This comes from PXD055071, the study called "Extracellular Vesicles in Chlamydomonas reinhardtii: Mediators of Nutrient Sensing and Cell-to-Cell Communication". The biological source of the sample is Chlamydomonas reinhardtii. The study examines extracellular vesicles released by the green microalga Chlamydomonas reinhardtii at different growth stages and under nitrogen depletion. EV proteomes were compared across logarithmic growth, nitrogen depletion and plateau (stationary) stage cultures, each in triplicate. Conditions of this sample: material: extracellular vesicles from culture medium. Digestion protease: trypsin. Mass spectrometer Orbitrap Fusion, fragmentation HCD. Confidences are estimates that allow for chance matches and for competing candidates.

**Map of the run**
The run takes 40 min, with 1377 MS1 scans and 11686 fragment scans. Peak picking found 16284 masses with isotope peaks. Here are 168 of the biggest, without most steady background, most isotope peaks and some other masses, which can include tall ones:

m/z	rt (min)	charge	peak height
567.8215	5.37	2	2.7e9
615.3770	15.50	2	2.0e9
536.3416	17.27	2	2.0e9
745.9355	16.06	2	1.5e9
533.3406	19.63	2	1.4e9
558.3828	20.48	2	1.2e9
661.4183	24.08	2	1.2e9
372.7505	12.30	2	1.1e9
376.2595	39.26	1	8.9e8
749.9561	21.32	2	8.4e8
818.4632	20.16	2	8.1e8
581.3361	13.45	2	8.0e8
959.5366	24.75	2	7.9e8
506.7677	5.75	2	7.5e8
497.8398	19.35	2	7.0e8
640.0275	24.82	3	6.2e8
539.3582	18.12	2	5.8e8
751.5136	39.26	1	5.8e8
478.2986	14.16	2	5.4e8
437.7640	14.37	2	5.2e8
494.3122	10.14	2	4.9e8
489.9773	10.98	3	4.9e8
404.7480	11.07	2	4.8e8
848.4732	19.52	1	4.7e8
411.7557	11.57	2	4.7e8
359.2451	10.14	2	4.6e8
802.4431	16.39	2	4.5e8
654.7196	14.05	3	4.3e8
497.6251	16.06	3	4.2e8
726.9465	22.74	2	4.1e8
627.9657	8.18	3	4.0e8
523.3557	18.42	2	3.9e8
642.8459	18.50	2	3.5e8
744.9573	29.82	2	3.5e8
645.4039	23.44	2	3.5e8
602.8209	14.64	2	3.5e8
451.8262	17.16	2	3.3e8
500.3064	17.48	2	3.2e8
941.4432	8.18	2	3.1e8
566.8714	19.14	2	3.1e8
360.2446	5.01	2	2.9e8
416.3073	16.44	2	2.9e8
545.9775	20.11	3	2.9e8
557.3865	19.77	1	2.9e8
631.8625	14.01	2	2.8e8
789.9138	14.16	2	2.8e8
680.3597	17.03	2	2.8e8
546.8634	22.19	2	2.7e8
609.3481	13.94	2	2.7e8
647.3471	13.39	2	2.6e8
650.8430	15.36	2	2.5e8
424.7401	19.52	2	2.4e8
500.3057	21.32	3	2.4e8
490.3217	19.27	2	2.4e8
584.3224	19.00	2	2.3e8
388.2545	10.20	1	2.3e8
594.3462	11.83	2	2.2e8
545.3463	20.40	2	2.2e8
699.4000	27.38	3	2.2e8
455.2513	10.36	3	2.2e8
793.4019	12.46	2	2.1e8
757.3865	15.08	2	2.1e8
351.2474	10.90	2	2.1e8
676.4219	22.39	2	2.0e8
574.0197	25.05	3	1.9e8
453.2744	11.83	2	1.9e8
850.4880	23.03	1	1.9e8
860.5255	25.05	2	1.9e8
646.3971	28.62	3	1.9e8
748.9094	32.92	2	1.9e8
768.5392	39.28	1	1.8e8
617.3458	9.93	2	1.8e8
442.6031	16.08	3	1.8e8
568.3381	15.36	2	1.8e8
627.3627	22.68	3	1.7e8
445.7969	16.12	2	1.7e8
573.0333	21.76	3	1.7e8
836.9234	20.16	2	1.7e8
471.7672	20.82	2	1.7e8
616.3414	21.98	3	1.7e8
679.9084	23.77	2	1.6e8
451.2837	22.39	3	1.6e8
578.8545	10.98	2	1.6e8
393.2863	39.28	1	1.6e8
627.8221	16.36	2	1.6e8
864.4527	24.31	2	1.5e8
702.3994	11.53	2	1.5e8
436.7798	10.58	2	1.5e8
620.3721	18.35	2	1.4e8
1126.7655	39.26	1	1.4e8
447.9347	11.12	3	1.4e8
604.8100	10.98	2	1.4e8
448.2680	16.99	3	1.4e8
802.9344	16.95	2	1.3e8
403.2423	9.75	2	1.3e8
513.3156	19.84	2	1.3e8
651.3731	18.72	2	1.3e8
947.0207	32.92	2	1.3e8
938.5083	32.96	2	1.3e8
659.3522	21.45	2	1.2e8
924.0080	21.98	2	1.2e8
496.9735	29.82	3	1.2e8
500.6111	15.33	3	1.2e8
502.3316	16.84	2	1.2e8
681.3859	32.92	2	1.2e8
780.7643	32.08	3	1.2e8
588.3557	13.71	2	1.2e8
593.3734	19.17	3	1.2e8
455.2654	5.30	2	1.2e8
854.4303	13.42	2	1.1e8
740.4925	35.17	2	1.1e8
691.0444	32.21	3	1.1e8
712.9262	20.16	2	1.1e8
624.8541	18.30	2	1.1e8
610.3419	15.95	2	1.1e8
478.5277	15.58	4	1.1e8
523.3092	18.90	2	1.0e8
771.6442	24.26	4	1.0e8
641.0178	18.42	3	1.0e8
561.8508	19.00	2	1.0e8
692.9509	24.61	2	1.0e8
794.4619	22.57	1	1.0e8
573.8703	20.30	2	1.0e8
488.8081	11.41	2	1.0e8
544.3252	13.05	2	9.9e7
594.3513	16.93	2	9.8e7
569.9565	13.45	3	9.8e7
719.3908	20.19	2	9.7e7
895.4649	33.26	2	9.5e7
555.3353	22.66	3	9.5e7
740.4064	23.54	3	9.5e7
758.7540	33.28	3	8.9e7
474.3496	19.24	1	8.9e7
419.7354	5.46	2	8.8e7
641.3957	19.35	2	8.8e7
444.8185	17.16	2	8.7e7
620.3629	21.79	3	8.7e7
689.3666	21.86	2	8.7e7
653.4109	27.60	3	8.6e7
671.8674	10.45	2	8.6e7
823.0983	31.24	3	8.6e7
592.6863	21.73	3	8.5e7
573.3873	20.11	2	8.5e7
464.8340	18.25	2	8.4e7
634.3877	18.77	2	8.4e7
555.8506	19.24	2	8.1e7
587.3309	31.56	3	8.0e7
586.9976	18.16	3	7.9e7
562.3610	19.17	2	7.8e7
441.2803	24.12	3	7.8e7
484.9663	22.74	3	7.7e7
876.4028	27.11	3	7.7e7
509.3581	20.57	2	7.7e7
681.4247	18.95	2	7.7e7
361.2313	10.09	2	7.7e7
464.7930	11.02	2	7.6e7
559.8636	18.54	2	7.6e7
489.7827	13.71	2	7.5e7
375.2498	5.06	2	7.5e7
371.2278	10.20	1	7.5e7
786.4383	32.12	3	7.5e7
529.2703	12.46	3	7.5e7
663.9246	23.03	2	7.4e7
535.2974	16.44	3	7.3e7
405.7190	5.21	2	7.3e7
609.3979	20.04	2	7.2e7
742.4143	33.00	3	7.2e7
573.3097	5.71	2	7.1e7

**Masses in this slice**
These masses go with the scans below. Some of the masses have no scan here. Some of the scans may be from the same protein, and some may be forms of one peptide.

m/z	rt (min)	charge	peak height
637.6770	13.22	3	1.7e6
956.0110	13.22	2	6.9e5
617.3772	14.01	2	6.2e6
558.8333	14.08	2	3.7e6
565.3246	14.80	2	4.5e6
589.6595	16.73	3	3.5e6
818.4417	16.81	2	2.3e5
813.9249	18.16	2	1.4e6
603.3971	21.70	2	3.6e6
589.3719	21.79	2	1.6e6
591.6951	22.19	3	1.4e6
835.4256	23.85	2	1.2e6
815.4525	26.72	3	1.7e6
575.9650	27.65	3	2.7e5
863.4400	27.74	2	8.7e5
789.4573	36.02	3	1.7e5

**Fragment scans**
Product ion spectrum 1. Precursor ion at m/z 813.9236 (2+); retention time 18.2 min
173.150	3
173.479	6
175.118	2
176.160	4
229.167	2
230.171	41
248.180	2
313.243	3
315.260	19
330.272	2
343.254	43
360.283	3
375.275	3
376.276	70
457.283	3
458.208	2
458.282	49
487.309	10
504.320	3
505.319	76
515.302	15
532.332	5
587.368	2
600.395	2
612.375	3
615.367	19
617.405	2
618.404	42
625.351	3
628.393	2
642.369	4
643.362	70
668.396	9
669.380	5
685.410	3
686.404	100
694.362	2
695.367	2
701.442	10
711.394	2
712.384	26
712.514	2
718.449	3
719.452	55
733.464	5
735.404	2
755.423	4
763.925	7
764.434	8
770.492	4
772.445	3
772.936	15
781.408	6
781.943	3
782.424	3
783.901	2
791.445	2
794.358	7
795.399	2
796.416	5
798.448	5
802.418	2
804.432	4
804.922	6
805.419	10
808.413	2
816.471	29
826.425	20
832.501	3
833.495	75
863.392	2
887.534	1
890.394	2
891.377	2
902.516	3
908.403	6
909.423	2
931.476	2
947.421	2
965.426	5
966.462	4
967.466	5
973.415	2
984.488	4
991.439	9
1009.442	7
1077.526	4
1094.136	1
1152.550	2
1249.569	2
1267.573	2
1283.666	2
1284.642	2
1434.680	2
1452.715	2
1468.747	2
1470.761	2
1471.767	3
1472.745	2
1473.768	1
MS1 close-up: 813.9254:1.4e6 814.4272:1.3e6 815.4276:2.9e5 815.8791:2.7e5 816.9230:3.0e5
Candidates:
- [TMT6plex]-LDGQC[Trioxidation]NTLEK[TMT6plex], probability 90%
Explained peaks:
mz,ion
230.171,tag ion
315.260,a1+
343.254,b1+
376.276,y1+
458.282,b2+
487.309,a3+
505.319,y2+
515.302,b3+
600.395,y3-H2O+
615.367,a4+
618.404,y3+
625.351,b4-H2O+
643.362,b4+
701.442,y4-H2O+
719.452,y4+
794.358,b5+
804.922,parent-H2O++
805.419,parent-NH3++
816.471,y5-NH3+
833.495,y5+
890.394,b6-H2O+
891.377,b6-NH3+
908.403,b6+
967.466,y6-NH3+
984.488,y6+
991.439,b7-H2O+
1009.442,b7+
1152.550,y8-NH3+
1267.573,y9-NH3+

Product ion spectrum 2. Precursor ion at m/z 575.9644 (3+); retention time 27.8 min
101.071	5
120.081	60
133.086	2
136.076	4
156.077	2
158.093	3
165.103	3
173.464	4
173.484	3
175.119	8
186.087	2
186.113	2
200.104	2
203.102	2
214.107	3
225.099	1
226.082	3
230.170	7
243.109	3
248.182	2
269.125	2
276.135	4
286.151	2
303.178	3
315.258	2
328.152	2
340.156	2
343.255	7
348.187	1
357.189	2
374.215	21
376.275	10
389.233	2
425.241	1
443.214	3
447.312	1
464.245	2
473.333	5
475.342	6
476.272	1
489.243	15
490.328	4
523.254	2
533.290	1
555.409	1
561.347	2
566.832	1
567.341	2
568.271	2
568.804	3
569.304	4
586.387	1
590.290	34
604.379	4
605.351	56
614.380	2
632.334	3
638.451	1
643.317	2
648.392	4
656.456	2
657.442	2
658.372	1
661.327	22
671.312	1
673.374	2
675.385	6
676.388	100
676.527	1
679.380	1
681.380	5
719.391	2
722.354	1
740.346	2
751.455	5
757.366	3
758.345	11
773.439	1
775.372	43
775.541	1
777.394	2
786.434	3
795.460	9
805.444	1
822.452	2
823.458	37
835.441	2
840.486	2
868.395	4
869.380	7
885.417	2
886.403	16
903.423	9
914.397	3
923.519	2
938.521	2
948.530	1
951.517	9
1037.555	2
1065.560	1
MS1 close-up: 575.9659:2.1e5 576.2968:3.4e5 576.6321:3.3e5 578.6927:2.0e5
Candidates:
- [TMT6plex]-IFDAFQNATDAQR, probability 99%
Explained peaks:
mz,ion
101.071,Imm-Q
120.081,Imm-F
158.093,y1-NH3+
175.119,y1+
186.087,int NA
200.104,int AQ
230.170,tag ion
243.109,int QN
276.135,int FQ
286.151,y2-NH3+
303.178,y2+
315.258,a1+
343.255,b1+
357.189,y3-NH3+
374.215,y3+
443.214,y8-H2O++
489.243,y4+
490.328,b2+
590.290,y5+
605.351,b3+
643.317,y6-H2O+
648.392,a4+
658.372,b4-H2O+
661.327,y6+
676.388,b4+
757.366,y7-H2O+
758.345,y7-NH3+
775.372,y7+
795.460,a5+
805.444,b5-H2O+
823.458,b5+
885.417,y8-H2O+
886.403,y8-NH3+
903.423,y8+
923.519,a6+
951.517,b6+
1065.560,b7+

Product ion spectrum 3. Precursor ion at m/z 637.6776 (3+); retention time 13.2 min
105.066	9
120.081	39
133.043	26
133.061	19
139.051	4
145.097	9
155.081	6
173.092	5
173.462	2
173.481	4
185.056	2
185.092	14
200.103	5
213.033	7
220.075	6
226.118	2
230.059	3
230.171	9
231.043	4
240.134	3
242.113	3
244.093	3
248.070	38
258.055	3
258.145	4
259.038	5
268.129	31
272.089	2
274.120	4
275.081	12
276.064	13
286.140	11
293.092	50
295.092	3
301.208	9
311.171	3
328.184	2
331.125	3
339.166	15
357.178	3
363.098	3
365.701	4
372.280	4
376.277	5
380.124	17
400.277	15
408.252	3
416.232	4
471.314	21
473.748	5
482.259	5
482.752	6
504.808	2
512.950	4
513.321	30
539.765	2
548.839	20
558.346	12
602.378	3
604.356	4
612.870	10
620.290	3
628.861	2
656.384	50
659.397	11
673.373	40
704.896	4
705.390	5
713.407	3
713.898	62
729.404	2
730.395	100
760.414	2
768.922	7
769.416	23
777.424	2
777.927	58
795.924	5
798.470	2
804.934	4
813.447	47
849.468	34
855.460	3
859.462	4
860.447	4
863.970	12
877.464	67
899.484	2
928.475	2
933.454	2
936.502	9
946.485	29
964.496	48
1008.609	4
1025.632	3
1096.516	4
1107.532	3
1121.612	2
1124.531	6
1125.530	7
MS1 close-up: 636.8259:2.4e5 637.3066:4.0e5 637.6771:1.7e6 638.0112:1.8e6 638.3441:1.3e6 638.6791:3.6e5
Candidates:
- [Acetyl]-AATAQDSQAPLRGPEK[TMT6plex], probability 99%
Explained peaks:
mz,ion
185.092,b2+
230.171,tag ion
258.145,a3+
268.129,b3-H2O+
286.140,b3+
331.125,int QDS
339.166,b4-H2O+
357.178,b4+
376.277,y1+
408.252,y5++
504.808,y7-NH3++
513.321,y7++
548.839,y8++
602.378,y3+
604.356,y9-NH3++
612.870,y9++
656.384,y10++
659.397,y4+
704.896,y11-H2O++
705.390,y11-NH3++
713.898,y11++
768.922,y12-H2O++
769.416,y12-NH3++
777.927,y12++
798.470,y5-NH3+
804.934,y13-NH3++
813.447,y13++
855.460,y14-NH3++
863.970,y14++
899.484,y15++
1008.609,y7-NH3+
1025.632,y7+

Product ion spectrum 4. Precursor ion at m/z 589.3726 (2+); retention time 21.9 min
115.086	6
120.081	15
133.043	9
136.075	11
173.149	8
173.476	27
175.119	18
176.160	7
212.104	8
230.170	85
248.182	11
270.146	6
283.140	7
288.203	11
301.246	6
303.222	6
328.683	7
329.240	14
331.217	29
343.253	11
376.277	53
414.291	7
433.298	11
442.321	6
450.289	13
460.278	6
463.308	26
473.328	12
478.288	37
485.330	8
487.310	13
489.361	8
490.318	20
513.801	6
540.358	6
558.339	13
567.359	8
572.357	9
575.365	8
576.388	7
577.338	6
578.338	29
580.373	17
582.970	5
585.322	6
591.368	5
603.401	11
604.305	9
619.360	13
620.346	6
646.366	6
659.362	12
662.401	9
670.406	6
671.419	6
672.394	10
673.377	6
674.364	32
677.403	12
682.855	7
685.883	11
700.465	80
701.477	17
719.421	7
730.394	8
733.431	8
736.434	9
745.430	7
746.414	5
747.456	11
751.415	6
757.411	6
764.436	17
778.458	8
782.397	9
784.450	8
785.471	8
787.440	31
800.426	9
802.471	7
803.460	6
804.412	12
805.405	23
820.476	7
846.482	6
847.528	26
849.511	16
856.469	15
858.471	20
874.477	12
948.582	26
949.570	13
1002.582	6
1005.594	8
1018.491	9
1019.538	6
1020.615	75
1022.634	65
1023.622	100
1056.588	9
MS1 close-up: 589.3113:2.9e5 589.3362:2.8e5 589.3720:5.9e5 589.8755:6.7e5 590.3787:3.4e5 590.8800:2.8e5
Candidates:
- [TMT6plex]-TFPLGGK[TMT6plex], probability 90%
Explained peaks:
mz,ion
120.081,Imm-F
230.170,tag ion
303.222,a1+
331.217,b1+
376.277,y1+
433.298,y2+
450.289,a2+
460.278,b2-H2O+
478.288,b2+
490.318,y3+
580.373,parent-H2O++
603.401,y4+
670.406,b4-H2O+
700.465,y5+
745.430,b5+
784.450,b6-H2O+
802.471,b6+
847.528,y6+

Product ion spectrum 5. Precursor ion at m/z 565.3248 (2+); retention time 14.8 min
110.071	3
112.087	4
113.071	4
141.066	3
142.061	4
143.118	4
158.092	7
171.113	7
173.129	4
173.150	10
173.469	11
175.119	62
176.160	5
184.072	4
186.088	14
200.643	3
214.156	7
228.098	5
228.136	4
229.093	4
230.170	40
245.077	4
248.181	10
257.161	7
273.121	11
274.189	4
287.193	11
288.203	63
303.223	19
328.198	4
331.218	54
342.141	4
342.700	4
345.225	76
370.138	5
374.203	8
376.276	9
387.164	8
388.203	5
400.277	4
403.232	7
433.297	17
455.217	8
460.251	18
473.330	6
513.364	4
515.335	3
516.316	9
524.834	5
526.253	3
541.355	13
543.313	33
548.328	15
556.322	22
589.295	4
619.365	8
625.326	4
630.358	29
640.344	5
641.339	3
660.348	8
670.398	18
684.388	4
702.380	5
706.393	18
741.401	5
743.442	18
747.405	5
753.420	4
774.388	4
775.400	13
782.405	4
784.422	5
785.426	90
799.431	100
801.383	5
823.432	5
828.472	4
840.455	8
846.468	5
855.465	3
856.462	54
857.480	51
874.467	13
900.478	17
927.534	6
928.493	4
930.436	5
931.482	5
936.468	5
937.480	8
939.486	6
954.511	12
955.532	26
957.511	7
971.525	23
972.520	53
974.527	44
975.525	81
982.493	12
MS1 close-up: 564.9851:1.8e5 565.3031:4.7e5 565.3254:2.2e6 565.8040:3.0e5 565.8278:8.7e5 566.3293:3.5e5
Candidates:
- [TMT6plex]-TPLEDAVR, probability 99%
Explained peaks:
mz,ion
112.087,Imm-R-NH3
158.092,y1-NH3+
175.119,y1+
230.170,tag ion
257.161,y2-NH3+
274.189,y2+
303.223,a1+
328.198,y3-NH3+
331.218,b1+
345.225,y3+
400.277,a2+
455.217,int PLED
460.251,y4+
513.364,a3+
526.253,int PLEDA
541.355,b3+
556.322,parent-H2O++
589.295,y5+
670.398,b4+
702.380,y6+
782.405,y7-NH3+
785.426,b5+
799.431,y7+
828.472,a6+
856.462,b6+
927.534,a7+
955.532,b7+

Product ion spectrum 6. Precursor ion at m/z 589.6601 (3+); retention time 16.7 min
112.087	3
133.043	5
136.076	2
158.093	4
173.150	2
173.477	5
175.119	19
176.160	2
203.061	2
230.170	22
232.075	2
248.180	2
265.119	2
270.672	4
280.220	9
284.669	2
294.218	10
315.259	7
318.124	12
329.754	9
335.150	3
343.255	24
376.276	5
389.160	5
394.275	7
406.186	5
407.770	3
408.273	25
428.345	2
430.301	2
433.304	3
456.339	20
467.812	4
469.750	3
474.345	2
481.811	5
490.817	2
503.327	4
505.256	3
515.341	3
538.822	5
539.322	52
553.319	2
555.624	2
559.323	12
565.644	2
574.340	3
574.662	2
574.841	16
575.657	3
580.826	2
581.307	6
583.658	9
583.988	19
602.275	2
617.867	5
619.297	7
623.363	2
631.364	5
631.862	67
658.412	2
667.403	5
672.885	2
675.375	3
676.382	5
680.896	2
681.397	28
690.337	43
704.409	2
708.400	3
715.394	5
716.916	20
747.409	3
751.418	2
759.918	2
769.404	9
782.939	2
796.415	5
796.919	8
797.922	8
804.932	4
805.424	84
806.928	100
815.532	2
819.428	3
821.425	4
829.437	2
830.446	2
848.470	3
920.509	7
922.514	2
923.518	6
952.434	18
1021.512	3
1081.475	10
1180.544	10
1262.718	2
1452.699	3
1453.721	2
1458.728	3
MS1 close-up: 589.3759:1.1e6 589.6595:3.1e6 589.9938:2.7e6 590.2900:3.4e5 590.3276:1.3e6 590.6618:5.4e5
Candidates:
- [TMT6plex]-K[TMT6plex]VEFDANVAC[Carbamidomethyl]R, probability 99%
Explained peaks:
mz,ion
112.087,Imm-R-NH3
133.043,Imm-C(cam)
158.093,y1-NH3+
175.119,y1+
230.170,tag ion
232.075,int AC[Carbamidomethyl]
294.218,b1++
318.124,y2-NH3+
335.150,y2+
389.160,y3-NH3+
406.186,y3+
408.273,b3++
481.811,b4++
505.256,y4+
539.322,b5++
574.841,b6++
583.658,parent-H2O+++
583.988,parent-NH3+++
602.275,y5-NH3+
619.297,y5+
631.862,b7++
672.885,b8-NH3++
681.397,b8++
690.337,y6+
708.400,b9-NH3++
716.916,b9++
952.434,y8+
1081.475,y9+
1180.544,y10+
1262.718,b7+

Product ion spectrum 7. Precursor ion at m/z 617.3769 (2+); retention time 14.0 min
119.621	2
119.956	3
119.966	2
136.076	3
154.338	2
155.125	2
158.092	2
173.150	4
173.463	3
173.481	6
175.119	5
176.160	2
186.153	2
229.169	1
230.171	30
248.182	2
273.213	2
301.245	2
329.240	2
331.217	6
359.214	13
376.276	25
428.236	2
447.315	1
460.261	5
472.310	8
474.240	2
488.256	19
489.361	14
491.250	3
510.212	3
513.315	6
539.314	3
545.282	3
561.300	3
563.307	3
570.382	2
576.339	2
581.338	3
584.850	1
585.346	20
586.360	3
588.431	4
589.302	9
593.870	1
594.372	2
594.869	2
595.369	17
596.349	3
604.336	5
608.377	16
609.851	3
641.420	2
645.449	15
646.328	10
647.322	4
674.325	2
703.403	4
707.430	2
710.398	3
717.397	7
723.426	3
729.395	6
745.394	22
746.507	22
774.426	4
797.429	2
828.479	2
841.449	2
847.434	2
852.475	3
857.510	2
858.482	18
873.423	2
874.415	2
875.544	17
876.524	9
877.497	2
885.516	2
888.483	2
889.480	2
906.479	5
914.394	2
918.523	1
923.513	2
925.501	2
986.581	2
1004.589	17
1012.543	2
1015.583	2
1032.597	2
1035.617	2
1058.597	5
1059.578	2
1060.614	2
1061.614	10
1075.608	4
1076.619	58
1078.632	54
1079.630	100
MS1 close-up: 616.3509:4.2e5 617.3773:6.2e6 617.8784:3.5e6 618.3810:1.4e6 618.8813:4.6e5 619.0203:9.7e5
Candidates:
- [TMT6plex]-EETGVLK[TMT6plex], probability 99%
Explained peaks:
mz,ion
230.171,tag ion
331.217,a1+
359.214,b1+
376.276,y1+
460.261,a2+
488.256,b2+
489.361,y2+
561.300,a3+
588.431,y3+
589.302,b3+
608.377,parent-H2O++
645.449,y4+
646.328,b4+
717.397,a5+
745.394,b5+
746.507,y5+
858.482,b6+
875.544,y6+

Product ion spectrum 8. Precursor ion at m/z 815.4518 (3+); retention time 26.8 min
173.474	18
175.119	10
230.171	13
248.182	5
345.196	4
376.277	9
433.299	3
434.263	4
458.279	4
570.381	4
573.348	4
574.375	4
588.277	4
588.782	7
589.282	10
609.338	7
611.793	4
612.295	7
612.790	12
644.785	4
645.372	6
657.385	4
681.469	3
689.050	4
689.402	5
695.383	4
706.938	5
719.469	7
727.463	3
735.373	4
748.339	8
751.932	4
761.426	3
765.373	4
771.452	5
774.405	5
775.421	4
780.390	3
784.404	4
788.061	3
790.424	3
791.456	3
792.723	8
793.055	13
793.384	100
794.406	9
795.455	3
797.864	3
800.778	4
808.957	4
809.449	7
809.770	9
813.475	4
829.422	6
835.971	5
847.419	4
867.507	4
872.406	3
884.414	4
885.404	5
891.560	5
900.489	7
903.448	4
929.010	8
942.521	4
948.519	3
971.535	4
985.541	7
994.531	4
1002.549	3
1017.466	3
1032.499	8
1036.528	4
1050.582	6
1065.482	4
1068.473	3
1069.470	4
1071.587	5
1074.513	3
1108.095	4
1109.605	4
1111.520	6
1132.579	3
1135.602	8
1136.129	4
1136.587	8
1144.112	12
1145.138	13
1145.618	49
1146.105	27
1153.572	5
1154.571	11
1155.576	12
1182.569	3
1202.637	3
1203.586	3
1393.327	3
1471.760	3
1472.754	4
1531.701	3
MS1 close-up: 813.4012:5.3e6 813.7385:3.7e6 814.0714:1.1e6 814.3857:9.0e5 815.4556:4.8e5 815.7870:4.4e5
Candidates:
- [TMT6plex]-DLNQELLK[TMT6plex]EEEGLTAQR, probability 99%
Explained peaks:
mz,ion
175.119,y1+
230.171,tag ion
345.196,b1+
458.279,b2+
645.372,y6+
695.383,y10++
706.938,b8++
751.932,y11++
771.452,b9++
774.405,y7+
809.449,parent-H2O+++
809.770,parent-NH3+++
829.422,b5+
835.971,b10++
900.489,b11++
903.448,y8+
929.010,b12++
942.521,b6+
985.541,b13++
1032.499,y9+
1050.582,y16++
1071.587,b15++
1135.602,b16++

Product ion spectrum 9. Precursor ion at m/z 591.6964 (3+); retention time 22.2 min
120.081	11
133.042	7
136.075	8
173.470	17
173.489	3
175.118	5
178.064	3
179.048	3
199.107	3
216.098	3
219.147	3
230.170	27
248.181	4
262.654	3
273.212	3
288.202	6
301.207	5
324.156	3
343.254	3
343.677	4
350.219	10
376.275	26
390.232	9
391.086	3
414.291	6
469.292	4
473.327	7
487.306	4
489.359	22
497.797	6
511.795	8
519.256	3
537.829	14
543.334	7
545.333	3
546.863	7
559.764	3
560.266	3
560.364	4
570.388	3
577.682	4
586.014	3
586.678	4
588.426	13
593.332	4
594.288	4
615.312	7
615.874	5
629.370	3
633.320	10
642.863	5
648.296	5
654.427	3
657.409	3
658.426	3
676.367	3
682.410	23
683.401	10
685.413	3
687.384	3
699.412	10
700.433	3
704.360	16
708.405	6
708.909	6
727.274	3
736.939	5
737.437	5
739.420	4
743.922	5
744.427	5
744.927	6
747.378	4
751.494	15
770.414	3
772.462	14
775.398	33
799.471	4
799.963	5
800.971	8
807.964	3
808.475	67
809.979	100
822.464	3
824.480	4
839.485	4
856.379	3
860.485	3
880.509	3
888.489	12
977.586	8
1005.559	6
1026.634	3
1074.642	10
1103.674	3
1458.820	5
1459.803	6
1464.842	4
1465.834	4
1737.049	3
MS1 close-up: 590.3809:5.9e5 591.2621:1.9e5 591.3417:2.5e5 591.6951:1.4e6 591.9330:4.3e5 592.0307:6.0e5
Candidates:
- [TMT6plex]-ALERPPEYVLK[TMT6plex], probability 99%
Explained peaks:
mz,ion
136.075,Imm-Y
230.170,tag ion
273.212,a1+
301.207,b1+
324.156,int PPE
350.219,b4++
376.275,y1+
390.232,b5-NH3++
414.291,b2+
489.359,y2+
511.795,b7++
537.829,y7++
543.334,b3+
586.014,parent-NH3+++
588.426,y3+
593.332,b8++
615.874,y8++
642.863,b9++
682.410,b4-NH3+
699.412,b10++
736.939,y10++
737.437,y10++ 13C
751.494,y4+
977.586,y6+
1005.559,b7-NH3+
1074.642,y7+

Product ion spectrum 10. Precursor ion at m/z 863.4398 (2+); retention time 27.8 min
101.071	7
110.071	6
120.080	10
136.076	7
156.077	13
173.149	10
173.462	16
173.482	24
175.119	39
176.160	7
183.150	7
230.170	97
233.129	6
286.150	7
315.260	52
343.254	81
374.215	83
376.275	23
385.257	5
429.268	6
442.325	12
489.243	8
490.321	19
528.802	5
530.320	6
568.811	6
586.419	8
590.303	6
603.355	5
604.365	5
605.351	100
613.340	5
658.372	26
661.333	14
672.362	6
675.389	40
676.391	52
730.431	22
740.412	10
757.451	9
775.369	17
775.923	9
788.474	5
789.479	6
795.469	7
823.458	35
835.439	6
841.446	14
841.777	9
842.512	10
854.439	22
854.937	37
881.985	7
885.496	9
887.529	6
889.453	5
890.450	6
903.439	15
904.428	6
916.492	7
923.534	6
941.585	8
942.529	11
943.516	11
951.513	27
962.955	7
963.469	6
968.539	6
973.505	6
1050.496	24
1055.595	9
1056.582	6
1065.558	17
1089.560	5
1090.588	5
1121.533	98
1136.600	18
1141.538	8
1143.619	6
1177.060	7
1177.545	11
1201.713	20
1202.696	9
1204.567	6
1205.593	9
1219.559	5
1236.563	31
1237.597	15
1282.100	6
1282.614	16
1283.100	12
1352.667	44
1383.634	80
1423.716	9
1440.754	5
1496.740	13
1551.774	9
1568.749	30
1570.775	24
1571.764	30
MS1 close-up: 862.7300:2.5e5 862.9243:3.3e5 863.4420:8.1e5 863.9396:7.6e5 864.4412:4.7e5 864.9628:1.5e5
The same neutral mass as scan 2, in a different charge state and at about the same time. Recurring here: scan 2's b6+, b7+, y1+, y3+, y4+, y6+, y7+ and y8+.
Candidates:
- [TMT6plex]-IFDAFQNATDAQR, probability 99%
Explained peaks:
mz,ion
101.071,Imm-Q
120.080,Imm-F
175.119,y1+
230.170,tag ion
286.150,y2-NH3+
315.260,a1+
343.254,b1+
374.215,y3+
489.243,y4+
490.321,b2+
605.351,b3+
658.372,b4-H2O+
661.333,y6+
676.391,b4+
775.369,y7+
823.458,b5+
854.439,parent-H2O++
854.937,parent-NH3++
903.439,y8+
951.513,b6+
1050.496,y9+
1065.558,b7+
1121.533,y10+
1136.600,b8+
1236.563,y11+
1352.667,b10+
1383.634,y12+
1423.716,b11+
1551.774,b12+

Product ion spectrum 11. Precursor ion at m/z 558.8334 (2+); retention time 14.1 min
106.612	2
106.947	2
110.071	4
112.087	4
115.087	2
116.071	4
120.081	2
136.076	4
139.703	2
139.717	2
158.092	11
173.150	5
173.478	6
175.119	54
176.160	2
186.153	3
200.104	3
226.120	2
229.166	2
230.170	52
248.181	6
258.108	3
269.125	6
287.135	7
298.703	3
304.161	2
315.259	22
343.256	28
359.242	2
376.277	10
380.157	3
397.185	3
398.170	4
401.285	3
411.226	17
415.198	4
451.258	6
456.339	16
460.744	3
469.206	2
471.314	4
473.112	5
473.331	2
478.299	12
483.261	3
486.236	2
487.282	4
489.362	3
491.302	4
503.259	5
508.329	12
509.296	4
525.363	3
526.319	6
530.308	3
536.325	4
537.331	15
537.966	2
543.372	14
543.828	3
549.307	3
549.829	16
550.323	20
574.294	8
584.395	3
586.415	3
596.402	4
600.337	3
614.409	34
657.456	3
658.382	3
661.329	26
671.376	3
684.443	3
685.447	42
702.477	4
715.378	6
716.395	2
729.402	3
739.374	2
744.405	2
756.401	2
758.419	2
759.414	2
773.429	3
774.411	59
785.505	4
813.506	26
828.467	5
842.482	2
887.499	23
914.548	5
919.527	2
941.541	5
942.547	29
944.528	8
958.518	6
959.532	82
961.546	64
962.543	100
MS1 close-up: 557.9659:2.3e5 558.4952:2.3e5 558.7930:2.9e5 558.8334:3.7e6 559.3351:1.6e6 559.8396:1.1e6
Candidates:
- [TMT6plex]-ILSAAQER, probability 99%
Explained peaks:
mz,ion
112.087,Imm-R-NH3
158.092,y1-NH3+
175.119,y1+
200.104,int AQ
230.170,tag ion
258.108,int QE
287.135,y2-NH3+
304.161,y2+
315.259,a1+
343.256,b1+
415.198,y3-NH3+
456.339,b2+
486.236,y4-NH3+
503.259,y4+
525.363,b3-H2O+
543.372,b3+
549.829,parent-H2O++
550.323,parent-NH3++
574.294,y5+
586.415,a4+
596.402,b4-H2O+
614.409,b4+
657.456,a5+
661.329,y6+
685.447,b5+
756.401,y7-H2O+
774.411,y7+
785.505,a6+
813.506,b6+
914.548,a7+
942.547,b7+

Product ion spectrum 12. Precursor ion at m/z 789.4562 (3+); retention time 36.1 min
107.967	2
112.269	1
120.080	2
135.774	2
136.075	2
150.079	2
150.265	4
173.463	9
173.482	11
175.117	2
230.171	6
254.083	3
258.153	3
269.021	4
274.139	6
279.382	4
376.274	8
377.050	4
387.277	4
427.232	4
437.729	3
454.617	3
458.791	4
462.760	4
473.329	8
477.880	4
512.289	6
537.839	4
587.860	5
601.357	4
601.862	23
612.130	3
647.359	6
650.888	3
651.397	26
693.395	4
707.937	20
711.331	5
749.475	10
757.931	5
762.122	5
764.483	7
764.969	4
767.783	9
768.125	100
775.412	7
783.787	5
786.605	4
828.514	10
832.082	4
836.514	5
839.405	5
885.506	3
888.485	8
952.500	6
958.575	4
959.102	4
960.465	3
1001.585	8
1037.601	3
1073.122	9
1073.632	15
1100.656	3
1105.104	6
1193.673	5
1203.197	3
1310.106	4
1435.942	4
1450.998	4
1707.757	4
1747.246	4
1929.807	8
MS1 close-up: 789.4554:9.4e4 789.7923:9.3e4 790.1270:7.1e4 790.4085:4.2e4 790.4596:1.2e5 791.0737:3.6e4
Candidates:
- [TMT6plex]-IK[TMT6plex]ESTGQVLLQFLEM[Oxidation]R, probability 99%
Explained peaks:
mz,ion
120.080,Imm-F
175.117,y1+
230.171,tag ion
458.791,b4++
537.839,b6++
601.862,b7++
651.397,b8++
707.937,b9++
764.483,b10++
768.125,parent-CH4SO+++
775.412,y6-CH4SO+
783.787,parent-NH3+++
828.514,b11++
839.405,y6+
952.500,y7+
958.575,b13++
1001.585,y8-CH4SO+
1100.656,y9-CH4SO+

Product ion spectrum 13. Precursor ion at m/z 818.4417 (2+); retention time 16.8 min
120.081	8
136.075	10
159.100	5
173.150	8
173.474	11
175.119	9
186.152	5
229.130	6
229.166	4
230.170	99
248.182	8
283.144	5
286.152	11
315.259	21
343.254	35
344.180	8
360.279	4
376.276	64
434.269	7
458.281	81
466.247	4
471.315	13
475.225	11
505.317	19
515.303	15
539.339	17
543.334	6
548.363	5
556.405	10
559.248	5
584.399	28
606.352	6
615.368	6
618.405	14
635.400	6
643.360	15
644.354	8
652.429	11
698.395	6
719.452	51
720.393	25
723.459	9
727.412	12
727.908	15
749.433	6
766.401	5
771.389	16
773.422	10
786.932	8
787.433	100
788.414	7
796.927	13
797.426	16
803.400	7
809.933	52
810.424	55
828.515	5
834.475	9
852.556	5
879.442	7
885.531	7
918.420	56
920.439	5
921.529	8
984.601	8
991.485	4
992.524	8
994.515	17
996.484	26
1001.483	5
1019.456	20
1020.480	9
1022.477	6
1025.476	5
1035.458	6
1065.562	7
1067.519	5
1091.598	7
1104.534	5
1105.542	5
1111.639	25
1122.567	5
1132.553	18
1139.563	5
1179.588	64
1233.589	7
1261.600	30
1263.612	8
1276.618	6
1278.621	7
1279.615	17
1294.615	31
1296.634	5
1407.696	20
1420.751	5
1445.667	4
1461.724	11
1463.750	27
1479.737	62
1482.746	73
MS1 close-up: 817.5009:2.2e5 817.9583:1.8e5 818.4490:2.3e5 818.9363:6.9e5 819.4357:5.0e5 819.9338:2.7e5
Compared with scan 1, this peptide measures about 9.04 Da heavier. Shared peaks include scan 1's b1+, b2+, b3+, b4+, y1+, y2+, y3+ and y4+. Moved by the same mass: that scan's b5+ to 803.400.
Candidates:
- [TMT6plex]-LDGQC[Carbamidomethyl]NTLEK[TMT6plex], probability 99%
Explained peaks:
mz,ion
230.170,tag ion
315.259,a1+
343.254,b1+
344.180,int TLE
376.276,y1+
458.281,b2+
505.317,y2+
515.303,b3+
615.368,a4+
618.405,y3+
643.360,b4+
719.452,y4+
803.400,b5+
809.933,parent-NH3++
1276.618,y9-NH3+

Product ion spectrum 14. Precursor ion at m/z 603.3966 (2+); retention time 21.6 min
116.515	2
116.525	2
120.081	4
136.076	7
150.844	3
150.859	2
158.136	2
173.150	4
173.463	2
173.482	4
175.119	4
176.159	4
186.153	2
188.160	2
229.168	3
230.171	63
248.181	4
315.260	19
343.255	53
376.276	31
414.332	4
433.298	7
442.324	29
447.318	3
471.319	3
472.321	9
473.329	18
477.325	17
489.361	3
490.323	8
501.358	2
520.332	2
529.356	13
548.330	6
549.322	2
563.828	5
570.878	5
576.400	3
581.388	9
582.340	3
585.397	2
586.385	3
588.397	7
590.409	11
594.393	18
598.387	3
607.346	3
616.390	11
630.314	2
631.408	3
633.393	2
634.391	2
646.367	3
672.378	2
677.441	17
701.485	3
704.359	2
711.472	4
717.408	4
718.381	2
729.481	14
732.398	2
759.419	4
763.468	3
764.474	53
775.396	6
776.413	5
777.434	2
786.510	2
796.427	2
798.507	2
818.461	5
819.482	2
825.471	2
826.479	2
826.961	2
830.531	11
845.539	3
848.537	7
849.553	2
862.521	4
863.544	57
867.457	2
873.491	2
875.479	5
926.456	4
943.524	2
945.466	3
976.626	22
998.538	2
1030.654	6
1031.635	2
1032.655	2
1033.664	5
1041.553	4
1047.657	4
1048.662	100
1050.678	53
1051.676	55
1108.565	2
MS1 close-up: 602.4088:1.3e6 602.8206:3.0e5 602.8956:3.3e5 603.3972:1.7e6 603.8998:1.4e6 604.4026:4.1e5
Candidates:
- [TMT6plex]-LVSSLTK[TMT6plex], probability 99%
Explained peaks:
mz,ion
230.171,tag ion
315.260,a1+
343.255,b1+
376.276,y1+
414.332,a2+
442.324,b2+
477.325,y2+
501.358,a3+
529.356,b3+
588.397,a4+
590.409,y3+
594.393,parent-H2O++
616.390,b4+
677.441,y4+
764.474,y5+
845.539,y6-H2O+
863.544,y6+

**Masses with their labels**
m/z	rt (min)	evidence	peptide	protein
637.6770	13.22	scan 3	[Acetyl]-AATAQDSQAPLRGPEK[TMT6plex]	Coatomer subunit gamma (A0A2K3DRN1)
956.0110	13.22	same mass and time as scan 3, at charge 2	[Acetyl]-AATAQDSQAPLRGPEK[TMT6plex]	Coatomer subunit gamma (A0A2K3DRN1)
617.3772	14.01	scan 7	[TMT6plex]-EETGVLK[TMT6plex]	Protein kinase domain-containing protein (A0A2K3D2U5)
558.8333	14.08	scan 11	[TMT6plex]-ILSAAQER	Uncharacterized protein (A0A2K3DIY0)
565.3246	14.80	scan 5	[TMT6plex]-TPLEDAVR	Protein kinase domain-containing protein (A0A2K3D2U5)
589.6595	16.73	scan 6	[TMT6plex]-K[TMT6plex]VEFDANVAC[Carbamidomethyl]R	Pherophorin domain-containing protein (A8IYF5)
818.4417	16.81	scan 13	[TMT6plex]-LDGQC[Carbamidomethyl]NTLEK[TMT6plex]	Pherophorin domain-containing protein (A8IYF5)
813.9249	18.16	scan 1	[TMT6plex]-LDGQC[Trioxidation]NTLEK[TMT6plex]	Pherophorin domain-containing protein (A8IYF5)
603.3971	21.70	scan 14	[TMT6plex]-LVSSLTK[TMT6plex]	Coatomer subunit gamma (A0A2K3DRN1)
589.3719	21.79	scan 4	[TMT6plex]-TFPLGGK[TMT6plex]	Uncharacterized protein (A0A2K3DIY0)
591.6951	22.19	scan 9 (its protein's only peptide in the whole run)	[TMT6plex]-ALERPPEYVLK[TMT6plex]	EIF5Bbp (rests on one peptide)
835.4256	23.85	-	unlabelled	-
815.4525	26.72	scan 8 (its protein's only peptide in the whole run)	[TMT6plex]-DLNQELLK[TMT6plex]EEEGLTAQR	Meckelin (A0A2K3D0R2) (rests on one peptide)
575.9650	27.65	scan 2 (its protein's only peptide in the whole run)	[TMT6plex]-IFDAFQNATDAQR	Mitogen-activated protein kinase (A0A2K3D1L5) (rests on one peptide)
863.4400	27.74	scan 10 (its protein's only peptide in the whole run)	[TMT6plex]-IFDAFQNATDAQR	Mitogen-activated protein kinase (A0A2K3D1L5) (rests on one peptide)
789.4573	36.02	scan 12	[TMT6plex]-IK[TMT6plex]ESTGQVLLQFLEM[Oxidation]R	rps4

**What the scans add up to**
- Scans 1, 6 and 13: 2 peptides of Pherophorin domain-containing protein (CHLRE_12g549000v5, A8IYF5). These scans cover residues 77-87 and 141-150 of its 493 residues.
- Scans 3 and 14: 2 peptides of Coatomer subunit gamma (CHLRE_06g310750v5, A0A2K3DRN1). These scans cover residues 2-17 and 226-232 of its 899 residues.
- Scans 4 and 11: 2 peptides of Uncharacterized protein (CHLRE_07g319300v5, A0A2K3DIY0). These scans cover residues 461-467 and 682-689 of its 1522 residues.
- Scans 5 and 7: 2 peptides of Protein kinase domain-containing protein (CHLRE_12g507750v5, A0A2K3D2U5). These scans cover residues 93-100 and 352-358 of its 566 residues.